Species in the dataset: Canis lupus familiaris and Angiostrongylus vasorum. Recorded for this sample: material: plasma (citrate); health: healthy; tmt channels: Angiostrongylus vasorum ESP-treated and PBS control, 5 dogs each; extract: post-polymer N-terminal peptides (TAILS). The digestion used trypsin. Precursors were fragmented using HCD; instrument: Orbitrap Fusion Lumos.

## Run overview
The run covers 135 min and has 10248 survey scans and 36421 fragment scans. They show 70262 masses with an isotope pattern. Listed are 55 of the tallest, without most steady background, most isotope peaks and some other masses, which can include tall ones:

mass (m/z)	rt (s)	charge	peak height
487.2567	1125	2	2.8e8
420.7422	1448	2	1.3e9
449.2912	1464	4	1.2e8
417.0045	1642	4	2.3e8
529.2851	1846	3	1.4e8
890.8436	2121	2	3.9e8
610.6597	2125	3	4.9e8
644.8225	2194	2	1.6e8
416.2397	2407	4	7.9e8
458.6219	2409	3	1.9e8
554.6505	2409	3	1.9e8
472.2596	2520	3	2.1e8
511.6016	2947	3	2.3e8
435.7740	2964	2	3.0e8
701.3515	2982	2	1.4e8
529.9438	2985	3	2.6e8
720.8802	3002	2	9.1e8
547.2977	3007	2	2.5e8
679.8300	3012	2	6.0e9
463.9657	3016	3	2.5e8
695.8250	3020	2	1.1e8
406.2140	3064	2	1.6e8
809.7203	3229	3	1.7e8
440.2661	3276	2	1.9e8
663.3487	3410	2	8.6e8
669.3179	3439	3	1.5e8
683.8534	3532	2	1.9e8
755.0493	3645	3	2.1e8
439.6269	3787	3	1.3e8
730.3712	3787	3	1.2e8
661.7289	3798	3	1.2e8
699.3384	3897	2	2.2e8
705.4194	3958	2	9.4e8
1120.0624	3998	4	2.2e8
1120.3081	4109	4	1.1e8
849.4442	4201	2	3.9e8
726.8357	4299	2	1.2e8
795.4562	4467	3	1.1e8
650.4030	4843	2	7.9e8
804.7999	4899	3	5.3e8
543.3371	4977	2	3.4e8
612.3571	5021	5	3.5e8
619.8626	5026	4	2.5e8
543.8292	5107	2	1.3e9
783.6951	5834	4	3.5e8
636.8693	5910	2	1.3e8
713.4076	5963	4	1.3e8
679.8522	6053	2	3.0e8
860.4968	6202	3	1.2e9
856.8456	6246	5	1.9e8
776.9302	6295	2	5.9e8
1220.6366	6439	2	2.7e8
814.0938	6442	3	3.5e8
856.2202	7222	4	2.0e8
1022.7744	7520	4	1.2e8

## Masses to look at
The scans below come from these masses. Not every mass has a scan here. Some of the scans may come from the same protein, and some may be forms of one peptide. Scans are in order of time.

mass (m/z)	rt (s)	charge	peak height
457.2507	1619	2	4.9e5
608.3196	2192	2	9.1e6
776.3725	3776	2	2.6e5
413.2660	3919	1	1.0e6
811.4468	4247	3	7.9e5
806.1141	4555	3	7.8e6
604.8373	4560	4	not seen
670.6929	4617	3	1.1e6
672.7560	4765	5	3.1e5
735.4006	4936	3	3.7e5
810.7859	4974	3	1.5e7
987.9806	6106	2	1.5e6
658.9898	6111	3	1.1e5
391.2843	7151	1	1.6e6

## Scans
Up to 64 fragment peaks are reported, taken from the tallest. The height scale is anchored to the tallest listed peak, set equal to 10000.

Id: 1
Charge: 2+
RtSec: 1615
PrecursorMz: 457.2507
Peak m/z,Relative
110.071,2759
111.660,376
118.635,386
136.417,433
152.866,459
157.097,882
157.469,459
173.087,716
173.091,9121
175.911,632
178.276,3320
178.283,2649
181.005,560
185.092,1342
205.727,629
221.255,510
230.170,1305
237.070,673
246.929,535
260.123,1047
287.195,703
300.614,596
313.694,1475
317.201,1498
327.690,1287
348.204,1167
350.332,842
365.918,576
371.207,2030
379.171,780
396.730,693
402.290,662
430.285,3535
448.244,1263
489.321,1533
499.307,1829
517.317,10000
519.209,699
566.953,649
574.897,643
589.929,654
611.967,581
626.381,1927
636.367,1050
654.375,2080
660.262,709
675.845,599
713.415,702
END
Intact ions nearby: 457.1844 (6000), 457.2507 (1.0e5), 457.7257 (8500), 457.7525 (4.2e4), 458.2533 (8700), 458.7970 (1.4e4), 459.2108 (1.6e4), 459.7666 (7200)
Identified fragments: 517.32 b3+, 173.09 y2+, 430.29 b2+, 110.07 imm(H), 654.38 b4+, 371.21 b5++, 626.38 a4+, 499.31 b3-H2O+, 489.32 a3+, 317.20 b1+, 185.09 internal-SP, 230.17 tag ion, 327.69 b4++, 448.24 parent-H2O++, 636.37 b4-H2O+, 260.12 y3+, 157.10 internal-SP-CO, 379.17 y4-H2O+, 402.29 a2+
Top hit: [+229.1629]-SLSHSPG
Probability: 90%
Protein: Ig-like domain-containing protein (A0A8C0Q6U1, Canis lupus)

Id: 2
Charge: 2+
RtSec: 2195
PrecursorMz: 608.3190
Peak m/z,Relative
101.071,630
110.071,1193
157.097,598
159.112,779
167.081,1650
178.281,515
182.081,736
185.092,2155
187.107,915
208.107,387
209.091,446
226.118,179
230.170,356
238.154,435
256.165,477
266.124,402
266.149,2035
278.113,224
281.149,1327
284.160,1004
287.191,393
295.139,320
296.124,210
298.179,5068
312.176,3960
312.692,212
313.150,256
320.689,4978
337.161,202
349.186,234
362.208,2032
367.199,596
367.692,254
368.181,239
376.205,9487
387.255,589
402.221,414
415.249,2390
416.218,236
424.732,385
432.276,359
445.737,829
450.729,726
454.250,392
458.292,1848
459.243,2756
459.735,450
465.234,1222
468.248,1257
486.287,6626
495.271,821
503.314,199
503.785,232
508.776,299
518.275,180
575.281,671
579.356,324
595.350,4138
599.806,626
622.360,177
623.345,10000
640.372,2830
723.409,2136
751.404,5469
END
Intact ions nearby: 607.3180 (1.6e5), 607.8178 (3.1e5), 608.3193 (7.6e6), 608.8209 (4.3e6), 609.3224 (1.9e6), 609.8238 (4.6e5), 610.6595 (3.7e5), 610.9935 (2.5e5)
Identified fragments: 623.35 b4+, 376.21 b5++, 486.29 b3+, 751.40 b5+, 595.35 a4+, 312.18 b4++, 459.24 b7-H2O++, 415.25 b2+, 185.09 internal-PS, 723.41 a5+, 266.15 internal-PSV-H2O, 458.29 a3+, 167.08 internal-PS-H2O, 281.15 y2+, 468.25 b7++, 465.23 y4+, 110.07 imm(H), 284.16 internal-PSV, 187.11 internal-SV, 159.11 internal-SV-CO, 182.08 y1+, 575.28 y5-H2O+, 101.07 imm(Q), 599.81 parent-NH3++, 157.10 internal-PS-CO, 367.20 b5-H2O++, 387.26 a2+, 459.74 b7-NH3++, 266.12 internal-HQ, 287.19 b1+, 424.73 b6++, 230.17 tag ion, 295.14 internal-QPS-H2O, 508.78 b8-H2O++, 313.15 internal-QPS, 367.69 b5-NH3++, 368.18 y3+, 416.22 b6-NH3++, 337.16 internal-QAH, 226.12 internal-QP
Top hit: [+229.1629]-GQAHQPSVY
Probability: 99%
Protein: Ig-like domain-containing protein (A0A8C0Q6U1, Canis lupus)

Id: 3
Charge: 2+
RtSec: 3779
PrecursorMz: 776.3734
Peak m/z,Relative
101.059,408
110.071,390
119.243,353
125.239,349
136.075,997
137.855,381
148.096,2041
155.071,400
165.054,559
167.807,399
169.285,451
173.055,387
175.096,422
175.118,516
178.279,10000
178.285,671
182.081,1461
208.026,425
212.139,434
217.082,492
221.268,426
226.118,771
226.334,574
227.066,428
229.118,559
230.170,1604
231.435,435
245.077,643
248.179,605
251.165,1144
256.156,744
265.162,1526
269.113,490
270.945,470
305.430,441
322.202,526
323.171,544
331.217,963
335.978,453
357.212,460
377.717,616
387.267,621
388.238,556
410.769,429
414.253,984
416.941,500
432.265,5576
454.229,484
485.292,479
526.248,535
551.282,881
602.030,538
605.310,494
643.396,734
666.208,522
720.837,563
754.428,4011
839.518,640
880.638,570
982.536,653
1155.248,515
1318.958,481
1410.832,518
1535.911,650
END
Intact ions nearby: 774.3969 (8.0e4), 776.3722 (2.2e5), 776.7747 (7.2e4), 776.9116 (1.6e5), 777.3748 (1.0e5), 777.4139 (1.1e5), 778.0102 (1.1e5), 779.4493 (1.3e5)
Identified fragments: 432.27 b2+, 754.43 b5+, 230.17 tag ion, 182.08 y1+, 136.08 imm(Y), 414.25 b2-H2O+, 331.22 b1+, 551.28 internal-PPQLD, 982.54 b7+, 323.17 internal-PPQ, 269.11 y2+, 454.23 internal-PQLD
Top hit: [+229.1629]-TTPPQLDEDGSY
Probability: 99%
Protein: Ig-like domain-containing protein (A0A8C0Q6U1, Canis lupus)

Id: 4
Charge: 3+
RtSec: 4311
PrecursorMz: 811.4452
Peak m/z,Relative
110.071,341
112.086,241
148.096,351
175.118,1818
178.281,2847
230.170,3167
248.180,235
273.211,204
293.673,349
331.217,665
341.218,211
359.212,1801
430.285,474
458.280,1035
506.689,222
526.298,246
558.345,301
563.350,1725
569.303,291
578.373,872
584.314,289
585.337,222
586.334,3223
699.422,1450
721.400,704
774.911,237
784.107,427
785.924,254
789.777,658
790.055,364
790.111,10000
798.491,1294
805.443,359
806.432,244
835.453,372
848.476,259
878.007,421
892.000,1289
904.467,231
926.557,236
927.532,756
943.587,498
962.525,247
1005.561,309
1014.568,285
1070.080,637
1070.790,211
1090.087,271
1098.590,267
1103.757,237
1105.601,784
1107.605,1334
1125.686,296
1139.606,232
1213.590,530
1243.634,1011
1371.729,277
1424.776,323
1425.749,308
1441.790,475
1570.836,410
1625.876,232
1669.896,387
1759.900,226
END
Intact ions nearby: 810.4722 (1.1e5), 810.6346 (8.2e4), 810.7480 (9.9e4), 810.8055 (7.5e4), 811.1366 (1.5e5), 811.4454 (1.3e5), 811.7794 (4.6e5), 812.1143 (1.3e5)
Identified fragments: 790.11 parent-CH4SO+++, 586.33 b3+, 230.17 tag ion, 175.12 y1+, 359.21 b1+, 458.28 b2+, 578.37 y9++, 331.22 a1+, 1213.59 b10-CH4SO+, 943.59 y7+, 430.29 a2+, 805.44 parent-H2O+++, 558.35 a3+, 112.09 imm(R-NH3), 926.56 y7-NH3+
Top hit: [+229.1629]-EVQM[+15.9949]VESGGDLVK[+229.1629]PGGSLR
Probability: 85%
Protein: a variant or close relative of Ig-like domain-containing protein (A0A8C0Q6U1, Canis lupus)

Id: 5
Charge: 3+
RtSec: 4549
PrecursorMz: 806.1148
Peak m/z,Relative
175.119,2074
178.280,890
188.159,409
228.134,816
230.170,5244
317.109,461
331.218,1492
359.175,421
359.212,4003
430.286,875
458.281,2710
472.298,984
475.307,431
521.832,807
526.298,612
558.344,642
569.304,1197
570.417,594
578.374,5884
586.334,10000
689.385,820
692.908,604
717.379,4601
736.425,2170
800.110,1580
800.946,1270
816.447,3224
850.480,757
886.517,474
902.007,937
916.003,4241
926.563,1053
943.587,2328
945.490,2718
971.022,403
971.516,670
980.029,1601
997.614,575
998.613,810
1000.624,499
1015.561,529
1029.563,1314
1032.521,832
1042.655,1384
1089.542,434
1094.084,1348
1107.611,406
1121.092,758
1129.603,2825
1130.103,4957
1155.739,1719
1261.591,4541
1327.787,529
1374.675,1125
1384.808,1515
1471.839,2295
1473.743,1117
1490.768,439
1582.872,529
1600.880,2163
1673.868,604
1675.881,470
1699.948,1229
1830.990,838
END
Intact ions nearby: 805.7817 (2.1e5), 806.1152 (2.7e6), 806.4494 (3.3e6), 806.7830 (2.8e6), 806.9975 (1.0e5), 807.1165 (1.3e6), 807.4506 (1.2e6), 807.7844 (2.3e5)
Against scan 4, this peptide measures about 15.99 Da lighter. The peaks in common include that scan's b1+, b2+, b3+, y1+, y7+ and y9++.
Identified fragments: 586.33 b3+, 578.37 y9++, 230.17 tag ion, 717.38 b4+, 1261.59 b10+, 916.00 b13++, 359.21 b1+, 816.45 b5+, 945.49 b6+, 458.28 b2+, 943.59 y7+, 1471.84 y13+, 736.43 y13++, 1600.88 y14+, 175.12 y1+, 1155.74 y9+, 980.03 y17++, 800.11 parent-H2O+++, 1384.81 y12+, 331.22 a1+, 1042.66 y8+, 1029.56 y18++, 800.95 y14++, 1699.95 y15+, 1374.68 b11+, 1473.74 b12+, 926.56 y7-NH3+, 472.30 y7++, 430.29 a2+, 1830.99 b13+, 1032.52 b7+, 689.39 a4+, 228.13 internal-VQ, 521.83 y8++, 850.48 y15++, 971.52 y17-NH3++, 558.34 a3+, 692.91 y12++, 570.42 internal-LVK[+229.1629], 1327.79 y11+, 1582.87 y14-H2O+, 317.11 internal-SGGD, 1089.54 b8+, 359.18 internal-VQM, 971.02 y17-H2O++
Top hit: [+229.1629]-EVQMVESGGDLVK[+229.1629]PGGSLR
Probability: 99%
Protein: a variant or close relative of Ig-like domain-containing protein (A0A8C0Q6U1, Canis lupus)

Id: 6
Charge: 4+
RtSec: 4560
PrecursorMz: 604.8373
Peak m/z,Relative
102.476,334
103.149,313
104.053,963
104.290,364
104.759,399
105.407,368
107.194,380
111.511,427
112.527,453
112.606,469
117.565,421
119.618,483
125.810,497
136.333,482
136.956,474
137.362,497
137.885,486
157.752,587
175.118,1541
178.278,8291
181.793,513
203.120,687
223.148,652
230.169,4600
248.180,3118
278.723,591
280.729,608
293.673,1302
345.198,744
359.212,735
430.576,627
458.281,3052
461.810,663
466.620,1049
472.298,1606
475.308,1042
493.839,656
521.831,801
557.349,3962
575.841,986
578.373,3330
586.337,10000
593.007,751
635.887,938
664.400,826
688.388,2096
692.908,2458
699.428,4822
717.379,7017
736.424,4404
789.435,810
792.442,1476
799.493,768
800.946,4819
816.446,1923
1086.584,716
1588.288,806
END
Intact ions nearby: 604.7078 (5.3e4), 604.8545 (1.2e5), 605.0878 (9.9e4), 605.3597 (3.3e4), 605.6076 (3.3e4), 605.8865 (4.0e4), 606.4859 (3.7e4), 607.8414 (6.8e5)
Same neutral mass as scan 5, in a different charge state and at about the same time. Shared peaks include scan 5's b5+, y1+, y7++, y8++, y9++, y12++, y13++ and y14++.
Identified fragments: 586.34 b3+, 717.38 b4+, 800.95 y14++, 230.17 tag ion, 736.42 y13++, 578.37 y9++, 458.28 b2+, 692.91 y12++, 816.45 b5+, 472.30 y7++, 175.12 y1+, 104.05 imm(M), 635.89 y10++, 664.40 y11++, 521.83 y8++, 359.21 b1+
Top hit: [+229.1629]-EVQMVESGGDLVK[+229.1629]PGGSLR
Probability: 99%
Protein: a variant or close relative of Ig-like domain-containing protein (A0A8C0Q6U1, Canis lupus)

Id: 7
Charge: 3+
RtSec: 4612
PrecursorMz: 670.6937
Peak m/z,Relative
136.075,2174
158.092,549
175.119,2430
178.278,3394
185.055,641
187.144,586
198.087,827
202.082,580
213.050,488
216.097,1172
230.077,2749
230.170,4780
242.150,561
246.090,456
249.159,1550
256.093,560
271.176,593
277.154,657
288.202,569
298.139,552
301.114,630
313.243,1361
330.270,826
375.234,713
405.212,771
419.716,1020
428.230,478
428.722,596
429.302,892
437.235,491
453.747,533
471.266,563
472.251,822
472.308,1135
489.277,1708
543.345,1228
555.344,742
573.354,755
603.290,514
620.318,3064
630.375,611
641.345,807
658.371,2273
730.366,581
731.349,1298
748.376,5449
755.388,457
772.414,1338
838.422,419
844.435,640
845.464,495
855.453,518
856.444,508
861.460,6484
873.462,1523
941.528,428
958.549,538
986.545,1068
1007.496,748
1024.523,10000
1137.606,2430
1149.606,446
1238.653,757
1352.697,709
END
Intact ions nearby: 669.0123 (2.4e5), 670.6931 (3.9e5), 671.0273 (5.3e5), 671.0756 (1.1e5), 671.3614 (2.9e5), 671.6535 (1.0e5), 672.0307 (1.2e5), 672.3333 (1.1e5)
Identified fragments: 1024.52 y8+, 861.46 y7+, 748.38 y6+, 230.17 tag ion, 620.32 y5+, 230.08 b2+, 175.12 y1+, 1137.61 y9+, 658.37 b4+, 136.08 imm(Y), 489.28 y4+, 249.16 internal-LY-CO, 873.46 b6+, 772.41 b5+, 731.35 y6-NH3+, 543.35 internal-NAK[+229.1629], 216.10 internal-NT, 472.31 internal-K[+229.1629]N, 986.55 b7+, 429.30 internal-AK[+229.1629], 198.09 internal-NT-H2O, 472.25 y4-NH3+, 641.35 b4-NH3+, 405.21 internal-YLQ, 1238.65 y10+, 573.35 internal-K[+229.1629]NT, 1007.50 y8-NH3+, 555.34 internal-K[+229.1629]NT-H2O, 375.23 y3+, 1352.70 y11+, 277.15 internal-LY, 844.44 y7-NH3+, 301.11 b3+, 630.38 a4+, 428.72 b6-NH3++, 271.18 y2-NH3+, 730.37 y6-H2O+, 202.08 a2+, 288.20 y2+, 471.27 y4-H2O+, 242.15 internal-LQ, 158.09 y1-NH3+, 958.55 a7+, 855.45 b6-H2O+, 603.29 y5-NH3+, 845.46 a6+, 437.24 b6++, 213.05 b2-NH3+, 428.23 b6-H2O++, 755.39 b5-NH3+, 246.09 internal-MN, 1149.61 b8+
Top hit: DNAK[+229.1629]NTLYLQMNSLR
Probability: 99%
Protein: a variant or close relative of Ig-like domain-containing protein (A0A8C0Q6U1, Canis lupus)

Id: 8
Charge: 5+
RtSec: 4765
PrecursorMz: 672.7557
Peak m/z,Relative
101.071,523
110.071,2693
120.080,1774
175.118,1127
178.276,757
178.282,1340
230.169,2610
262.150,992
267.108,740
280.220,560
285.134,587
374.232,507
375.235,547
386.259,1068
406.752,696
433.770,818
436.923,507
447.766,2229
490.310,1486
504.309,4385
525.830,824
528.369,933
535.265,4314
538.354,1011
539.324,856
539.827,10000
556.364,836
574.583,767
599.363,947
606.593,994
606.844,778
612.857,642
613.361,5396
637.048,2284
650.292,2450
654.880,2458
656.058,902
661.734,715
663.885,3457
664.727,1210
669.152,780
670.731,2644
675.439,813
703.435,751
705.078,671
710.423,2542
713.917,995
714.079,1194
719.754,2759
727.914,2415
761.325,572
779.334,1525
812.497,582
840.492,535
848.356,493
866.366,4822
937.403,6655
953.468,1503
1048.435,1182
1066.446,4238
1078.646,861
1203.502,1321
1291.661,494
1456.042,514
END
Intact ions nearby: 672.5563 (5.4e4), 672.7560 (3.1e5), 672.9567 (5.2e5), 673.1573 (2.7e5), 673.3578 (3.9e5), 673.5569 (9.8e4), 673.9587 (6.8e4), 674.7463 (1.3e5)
Identified fragments: 539.83 b5++, 937.40 y8+, 613.36 b6++, 866.37 y7+, 504.31 b4++, 535.27 y4+, 1066.45 y9+, 663.89 b7++, 719.75 b12+++, 110.07 imm(H), 670.73 b11+++, 230.17 tag ion, 654.88 b7-H2O++, 650.29 y5+, 727.91 b8++, 637.05 b10+++, 447.77 b3++, 120.08 imm(F), 779.33 y6+, 953.47 y14++, 1203.50 y10+, 1048.44 y9-H2O+, 175.12 y1+, 538.35 internal-PK[+229.1629]T-H2O, 262.15 y2+, 1078.65 b5+, 556.36 internal-PK[+229.1629]T, 669.15 parent-H2O^5, 703.44 internal-PK[+229.1629]TF, 267.11 internal-HE, 285.13 internal-FH, 761.33 y6-H2O+, 375.24 y3+, 840.49 internal-PK[+229.1629]TFH, 101.07 imm(Q), 374.23 b2++, 848.36 y7-H2O+
Top hit: [+229.1629]-K[+229.1629]C[+57.0215]FLAFTQPK[+229.1629]TFHEASEDC[+57.0215]ISR
Probability: 99%
Protein: C-type lectin domain family 3 member B (CLEC3B, A0A8C0N269, Canis lupus)

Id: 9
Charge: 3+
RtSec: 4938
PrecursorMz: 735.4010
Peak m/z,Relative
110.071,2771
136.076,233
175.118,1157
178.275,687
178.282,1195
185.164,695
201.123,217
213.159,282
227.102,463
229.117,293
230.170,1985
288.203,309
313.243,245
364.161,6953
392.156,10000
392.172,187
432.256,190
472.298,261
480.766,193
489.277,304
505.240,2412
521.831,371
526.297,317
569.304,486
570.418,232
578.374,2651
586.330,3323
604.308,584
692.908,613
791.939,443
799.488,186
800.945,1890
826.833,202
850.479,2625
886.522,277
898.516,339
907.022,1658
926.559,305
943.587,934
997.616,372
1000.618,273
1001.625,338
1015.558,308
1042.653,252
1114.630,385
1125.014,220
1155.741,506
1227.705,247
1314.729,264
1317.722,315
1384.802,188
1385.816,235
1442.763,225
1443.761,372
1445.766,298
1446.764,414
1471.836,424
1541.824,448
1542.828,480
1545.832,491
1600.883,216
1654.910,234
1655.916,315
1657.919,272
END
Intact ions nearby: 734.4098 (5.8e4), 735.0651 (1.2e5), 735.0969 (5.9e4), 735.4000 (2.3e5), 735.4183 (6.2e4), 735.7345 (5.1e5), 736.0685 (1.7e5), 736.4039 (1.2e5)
Relative to scan 4, this peptide measures about 228.13 Da lighter. Recurring here: that scan's y1+, y7+ and y9++.
Identified fragments: 586.33 y6+, 578.37 y9++, 850.48 y15++, 230.17 tag ion, 800.95 y14++, 175.12 y1+, 943.59 y7+, 692.91 y12++, 1155.74 y9+, 569.30 y6-NH3+, 791.94 y14-H2O++, 1471.84 y13+, 521.83 y8++, 288.20 y2+, 1015.56 b16++, 926.56 y7-NH3+, 489.28 y5+, 472.30 y7++, 1042.65 y8+, 1385.82 y12+ M+1, 570.42 internal-LVK[+229.1629], 1600.88 y14+, 432.26 y4+, 1384.80 y12+
Top hit: [+229.1629]-QM[+15.9949]VESGGDLVK[+229.1629]PGGSLR
Probability: 90%
Protein: a variant or close relative of Ig-like domain-containing protein (A0A8C0Q6U1, Canis lupus)

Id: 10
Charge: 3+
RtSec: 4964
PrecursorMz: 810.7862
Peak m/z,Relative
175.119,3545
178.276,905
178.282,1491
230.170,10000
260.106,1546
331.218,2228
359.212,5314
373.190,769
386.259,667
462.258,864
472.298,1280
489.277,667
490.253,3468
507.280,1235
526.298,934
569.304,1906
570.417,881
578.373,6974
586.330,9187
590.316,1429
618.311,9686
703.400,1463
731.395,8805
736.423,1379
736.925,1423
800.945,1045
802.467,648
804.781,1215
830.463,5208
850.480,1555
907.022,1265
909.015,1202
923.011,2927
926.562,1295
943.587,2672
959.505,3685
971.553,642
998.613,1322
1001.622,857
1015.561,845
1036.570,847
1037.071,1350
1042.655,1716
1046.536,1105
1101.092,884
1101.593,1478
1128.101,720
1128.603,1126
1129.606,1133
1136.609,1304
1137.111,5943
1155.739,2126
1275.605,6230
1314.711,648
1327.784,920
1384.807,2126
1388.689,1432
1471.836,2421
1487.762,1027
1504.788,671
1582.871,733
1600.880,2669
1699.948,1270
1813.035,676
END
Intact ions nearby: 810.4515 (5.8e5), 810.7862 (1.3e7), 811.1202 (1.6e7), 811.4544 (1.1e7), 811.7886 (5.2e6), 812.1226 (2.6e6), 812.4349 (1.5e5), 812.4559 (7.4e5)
Identified fragments: none made
Top hit: unassigned

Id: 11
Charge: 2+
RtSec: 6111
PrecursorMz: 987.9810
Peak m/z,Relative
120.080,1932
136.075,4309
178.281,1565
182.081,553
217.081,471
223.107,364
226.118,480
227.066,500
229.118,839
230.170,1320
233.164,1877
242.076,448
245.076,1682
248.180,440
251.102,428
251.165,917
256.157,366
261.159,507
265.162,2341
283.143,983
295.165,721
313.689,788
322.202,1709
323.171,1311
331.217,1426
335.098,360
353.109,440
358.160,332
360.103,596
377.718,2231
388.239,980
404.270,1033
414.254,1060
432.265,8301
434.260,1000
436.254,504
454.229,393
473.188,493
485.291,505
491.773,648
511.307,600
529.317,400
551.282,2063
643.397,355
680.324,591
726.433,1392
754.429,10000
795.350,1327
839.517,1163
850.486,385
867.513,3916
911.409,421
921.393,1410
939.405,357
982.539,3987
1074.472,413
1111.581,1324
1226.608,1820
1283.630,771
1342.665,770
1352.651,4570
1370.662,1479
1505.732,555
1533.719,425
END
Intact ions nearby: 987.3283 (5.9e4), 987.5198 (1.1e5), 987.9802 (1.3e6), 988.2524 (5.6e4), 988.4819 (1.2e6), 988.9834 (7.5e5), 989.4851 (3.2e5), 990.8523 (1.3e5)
Relative to scan 3, this peptide measures about 423.22 Da heavier. Recurring here: that scan's b1+, b2+, b5+, b7+ and y1+.
Identified fragments: 754.43 b5+, 432.27 b2+, 1352.65 b11-H2O+, 136.08 imm(Y), 982.54 b7+, 867.51 b6+, 551.28 internal-PPQLD, 120.08 imm(F), 233.16 internal-FL-CO, 1226.61 b9+, 245.08 internal-DE, 1370.66 b11+, 331.22 b1+, 726.43 a5+, 1111.58 b8+, 230.17 tag ion, 323.17 internal-PPQ, 839.52 a6+, 414.25 b2-H2O+, 404.27 a2+, 229.12 internal-LD, 1283.63 b10+, 1342.67 a11+, 295.17 y2+, 511.31 b3-H2O+, 360.10 internal-DED, 680.32 internal-PPQLDE, 1505.73 a12+, 182.08 y1+, 261.16 internal-FL, 436.25 internal-PPQL, 227.07 internal-DE-H2O, 473.19 internal-LDED, 226.12 internal-PQ, 217.08 internal-DE-CO, 251.10 internal-SY, 1533.72 b12+, 529.32 b3+, 454.23 internal-PQLD, 850.49 b6-NH3+, 223.11 internal-SY-CO, 358.16 internal-LDE
Top hit: [+229.1629]-TTPPQLDEDGSYFLY
Probability: 99%
Protein: Ig-like domain-containing protein (A0A8C0Q6U1, Canis lupus)

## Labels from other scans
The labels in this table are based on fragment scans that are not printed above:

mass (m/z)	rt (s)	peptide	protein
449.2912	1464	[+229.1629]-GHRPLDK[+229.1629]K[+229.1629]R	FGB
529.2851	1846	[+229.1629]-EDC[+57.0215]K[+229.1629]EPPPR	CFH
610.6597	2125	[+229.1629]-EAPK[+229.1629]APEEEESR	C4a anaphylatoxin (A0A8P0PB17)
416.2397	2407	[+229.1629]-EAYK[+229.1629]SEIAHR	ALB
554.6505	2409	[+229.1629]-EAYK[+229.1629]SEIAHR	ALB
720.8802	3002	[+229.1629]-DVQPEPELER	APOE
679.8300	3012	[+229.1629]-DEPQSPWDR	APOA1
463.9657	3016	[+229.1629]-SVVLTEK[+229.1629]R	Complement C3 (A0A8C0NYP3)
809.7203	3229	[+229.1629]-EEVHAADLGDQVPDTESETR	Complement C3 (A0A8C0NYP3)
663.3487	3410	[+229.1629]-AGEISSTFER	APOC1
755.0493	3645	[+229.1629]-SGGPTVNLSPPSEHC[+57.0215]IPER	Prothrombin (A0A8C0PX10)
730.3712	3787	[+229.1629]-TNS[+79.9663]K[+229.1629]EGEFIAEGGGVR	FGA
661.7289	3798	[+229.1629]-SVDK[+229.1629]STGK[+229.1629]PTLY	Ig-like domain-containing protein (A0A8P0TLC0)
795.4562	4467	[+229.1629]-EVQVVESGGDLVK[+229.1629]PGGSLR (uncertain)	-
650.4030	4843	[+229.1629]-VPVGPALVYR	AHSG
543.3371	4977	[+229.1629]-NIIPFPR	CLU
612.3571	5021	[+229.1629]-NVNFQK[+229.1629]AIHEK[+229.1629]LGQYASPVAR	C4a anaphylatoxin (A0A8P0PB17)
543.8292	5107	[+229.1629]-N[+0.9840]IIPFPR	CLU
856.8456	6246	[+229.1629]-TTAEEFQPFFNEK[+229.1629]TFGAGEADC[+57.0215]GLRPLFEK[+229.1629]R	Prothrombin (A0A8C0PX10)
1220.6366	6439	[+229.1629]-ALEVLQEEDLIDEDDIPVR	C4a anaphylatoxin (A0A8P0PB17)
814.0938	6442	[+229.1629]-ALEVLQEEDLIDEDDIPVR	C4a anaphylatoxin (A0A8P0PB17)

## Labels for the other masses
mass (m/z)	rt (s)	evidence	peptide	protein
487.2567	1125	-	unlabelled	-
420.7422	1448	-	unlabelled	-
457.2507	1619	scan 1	[+229.1629]-SLSHSPG	Ig-like domain-containing protein (A0A8C0Q6U1)
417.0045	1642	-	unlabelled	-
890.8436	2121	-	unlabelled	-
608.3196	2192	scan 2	[+229.1629]-GQAHQPSVY	Ig-like domain-containing protein (A0A8C0Q6U1)
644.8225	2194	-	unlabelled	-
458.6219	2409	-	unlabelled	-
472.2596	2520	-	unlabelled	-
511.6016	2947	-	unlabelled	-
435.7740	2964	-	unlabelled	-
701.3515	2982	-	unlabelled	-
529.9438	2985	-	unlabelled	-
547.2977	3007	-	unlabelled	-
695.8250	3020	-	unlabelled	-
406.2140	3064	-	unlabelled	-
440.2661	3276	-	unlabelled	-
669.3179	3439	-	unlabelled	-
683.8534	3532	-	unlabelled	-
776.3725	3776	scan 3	[+229.1629]-TTPPQLDEDGSY	Ig-like domain-containing protein (A0A8C0Q6U1)
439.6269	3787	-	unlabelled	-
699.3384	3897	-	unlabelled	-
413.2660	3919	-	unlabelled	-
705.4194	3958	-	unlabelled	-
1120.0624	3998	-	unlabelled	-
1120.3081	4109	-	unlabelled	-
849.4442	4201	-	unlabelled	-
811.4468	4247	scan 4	[+229.1629]-EVQM[+15.9949]VESGGDLVK[+229.1629]PGGSLR	a variant or close relative of Ig-like domain-containing protein (A0A8C0Q6U1)
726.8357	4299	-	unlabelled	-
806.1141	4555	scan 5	[+229.1629]-EVQMVESGGDLVK[+229.1629]PGGSLR	a variant or close relative of Ig-like domain-containing protein (A0A8C0Q6U1)
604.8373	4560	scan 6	[+229.1629]-EVQMVESGGDLVK[+229.1629]PGGSLR	a variant or close relative of Ig-like domain-containing protein (A0A8C0Q6U1)
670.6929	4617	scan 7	DNAK[+229.1629]NTLYLQMNSLR	a variant or close relative of Ig-like domain-containing protein (A0A8C0Q6U1)
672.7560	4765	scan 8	[+229.1629]-K[+229.1629]C[+57.0215]FLAFTQPK[+229.1629]TFHEASEDC[+57.0215]ISR	CLEC3B
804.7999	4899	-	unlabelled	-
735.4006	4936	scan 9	[+229.1629]-QM[+15.9949]VESGGDLVK[+229.1629]PGGSLR	a variant or close relative of Ig-like domain-containing protein (A0A8C0Q6U1)
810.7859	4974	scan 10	unlabelled	-
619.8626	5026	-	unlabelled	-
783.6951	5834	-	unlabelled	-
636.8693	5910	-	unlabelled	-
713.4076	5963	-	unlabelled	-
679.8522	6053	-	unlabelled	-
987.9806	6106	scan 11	[+229.1629]-TTPPQLDEDGSYFLY	Ig-like domain-containing protein (A0A8C0Q6U1)
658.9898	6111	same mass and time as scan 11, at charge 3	[+229.1629]-TTPPQLDEDGSYFLY	Ig-like domain-containing protein (A0A8C0Q6U1)
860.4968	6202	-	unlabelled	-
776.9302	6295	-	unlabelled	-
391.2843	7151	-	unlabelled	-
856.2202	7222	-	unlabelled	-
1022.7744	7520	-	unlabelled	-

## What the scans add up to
- Scans 1, 2, 3, 4, 5, 6, 7, 9 and 11: 7 peptides of Ig-like domain-containing protein (A0A8C0Q6U1, Canis lupus) or of its close relatives.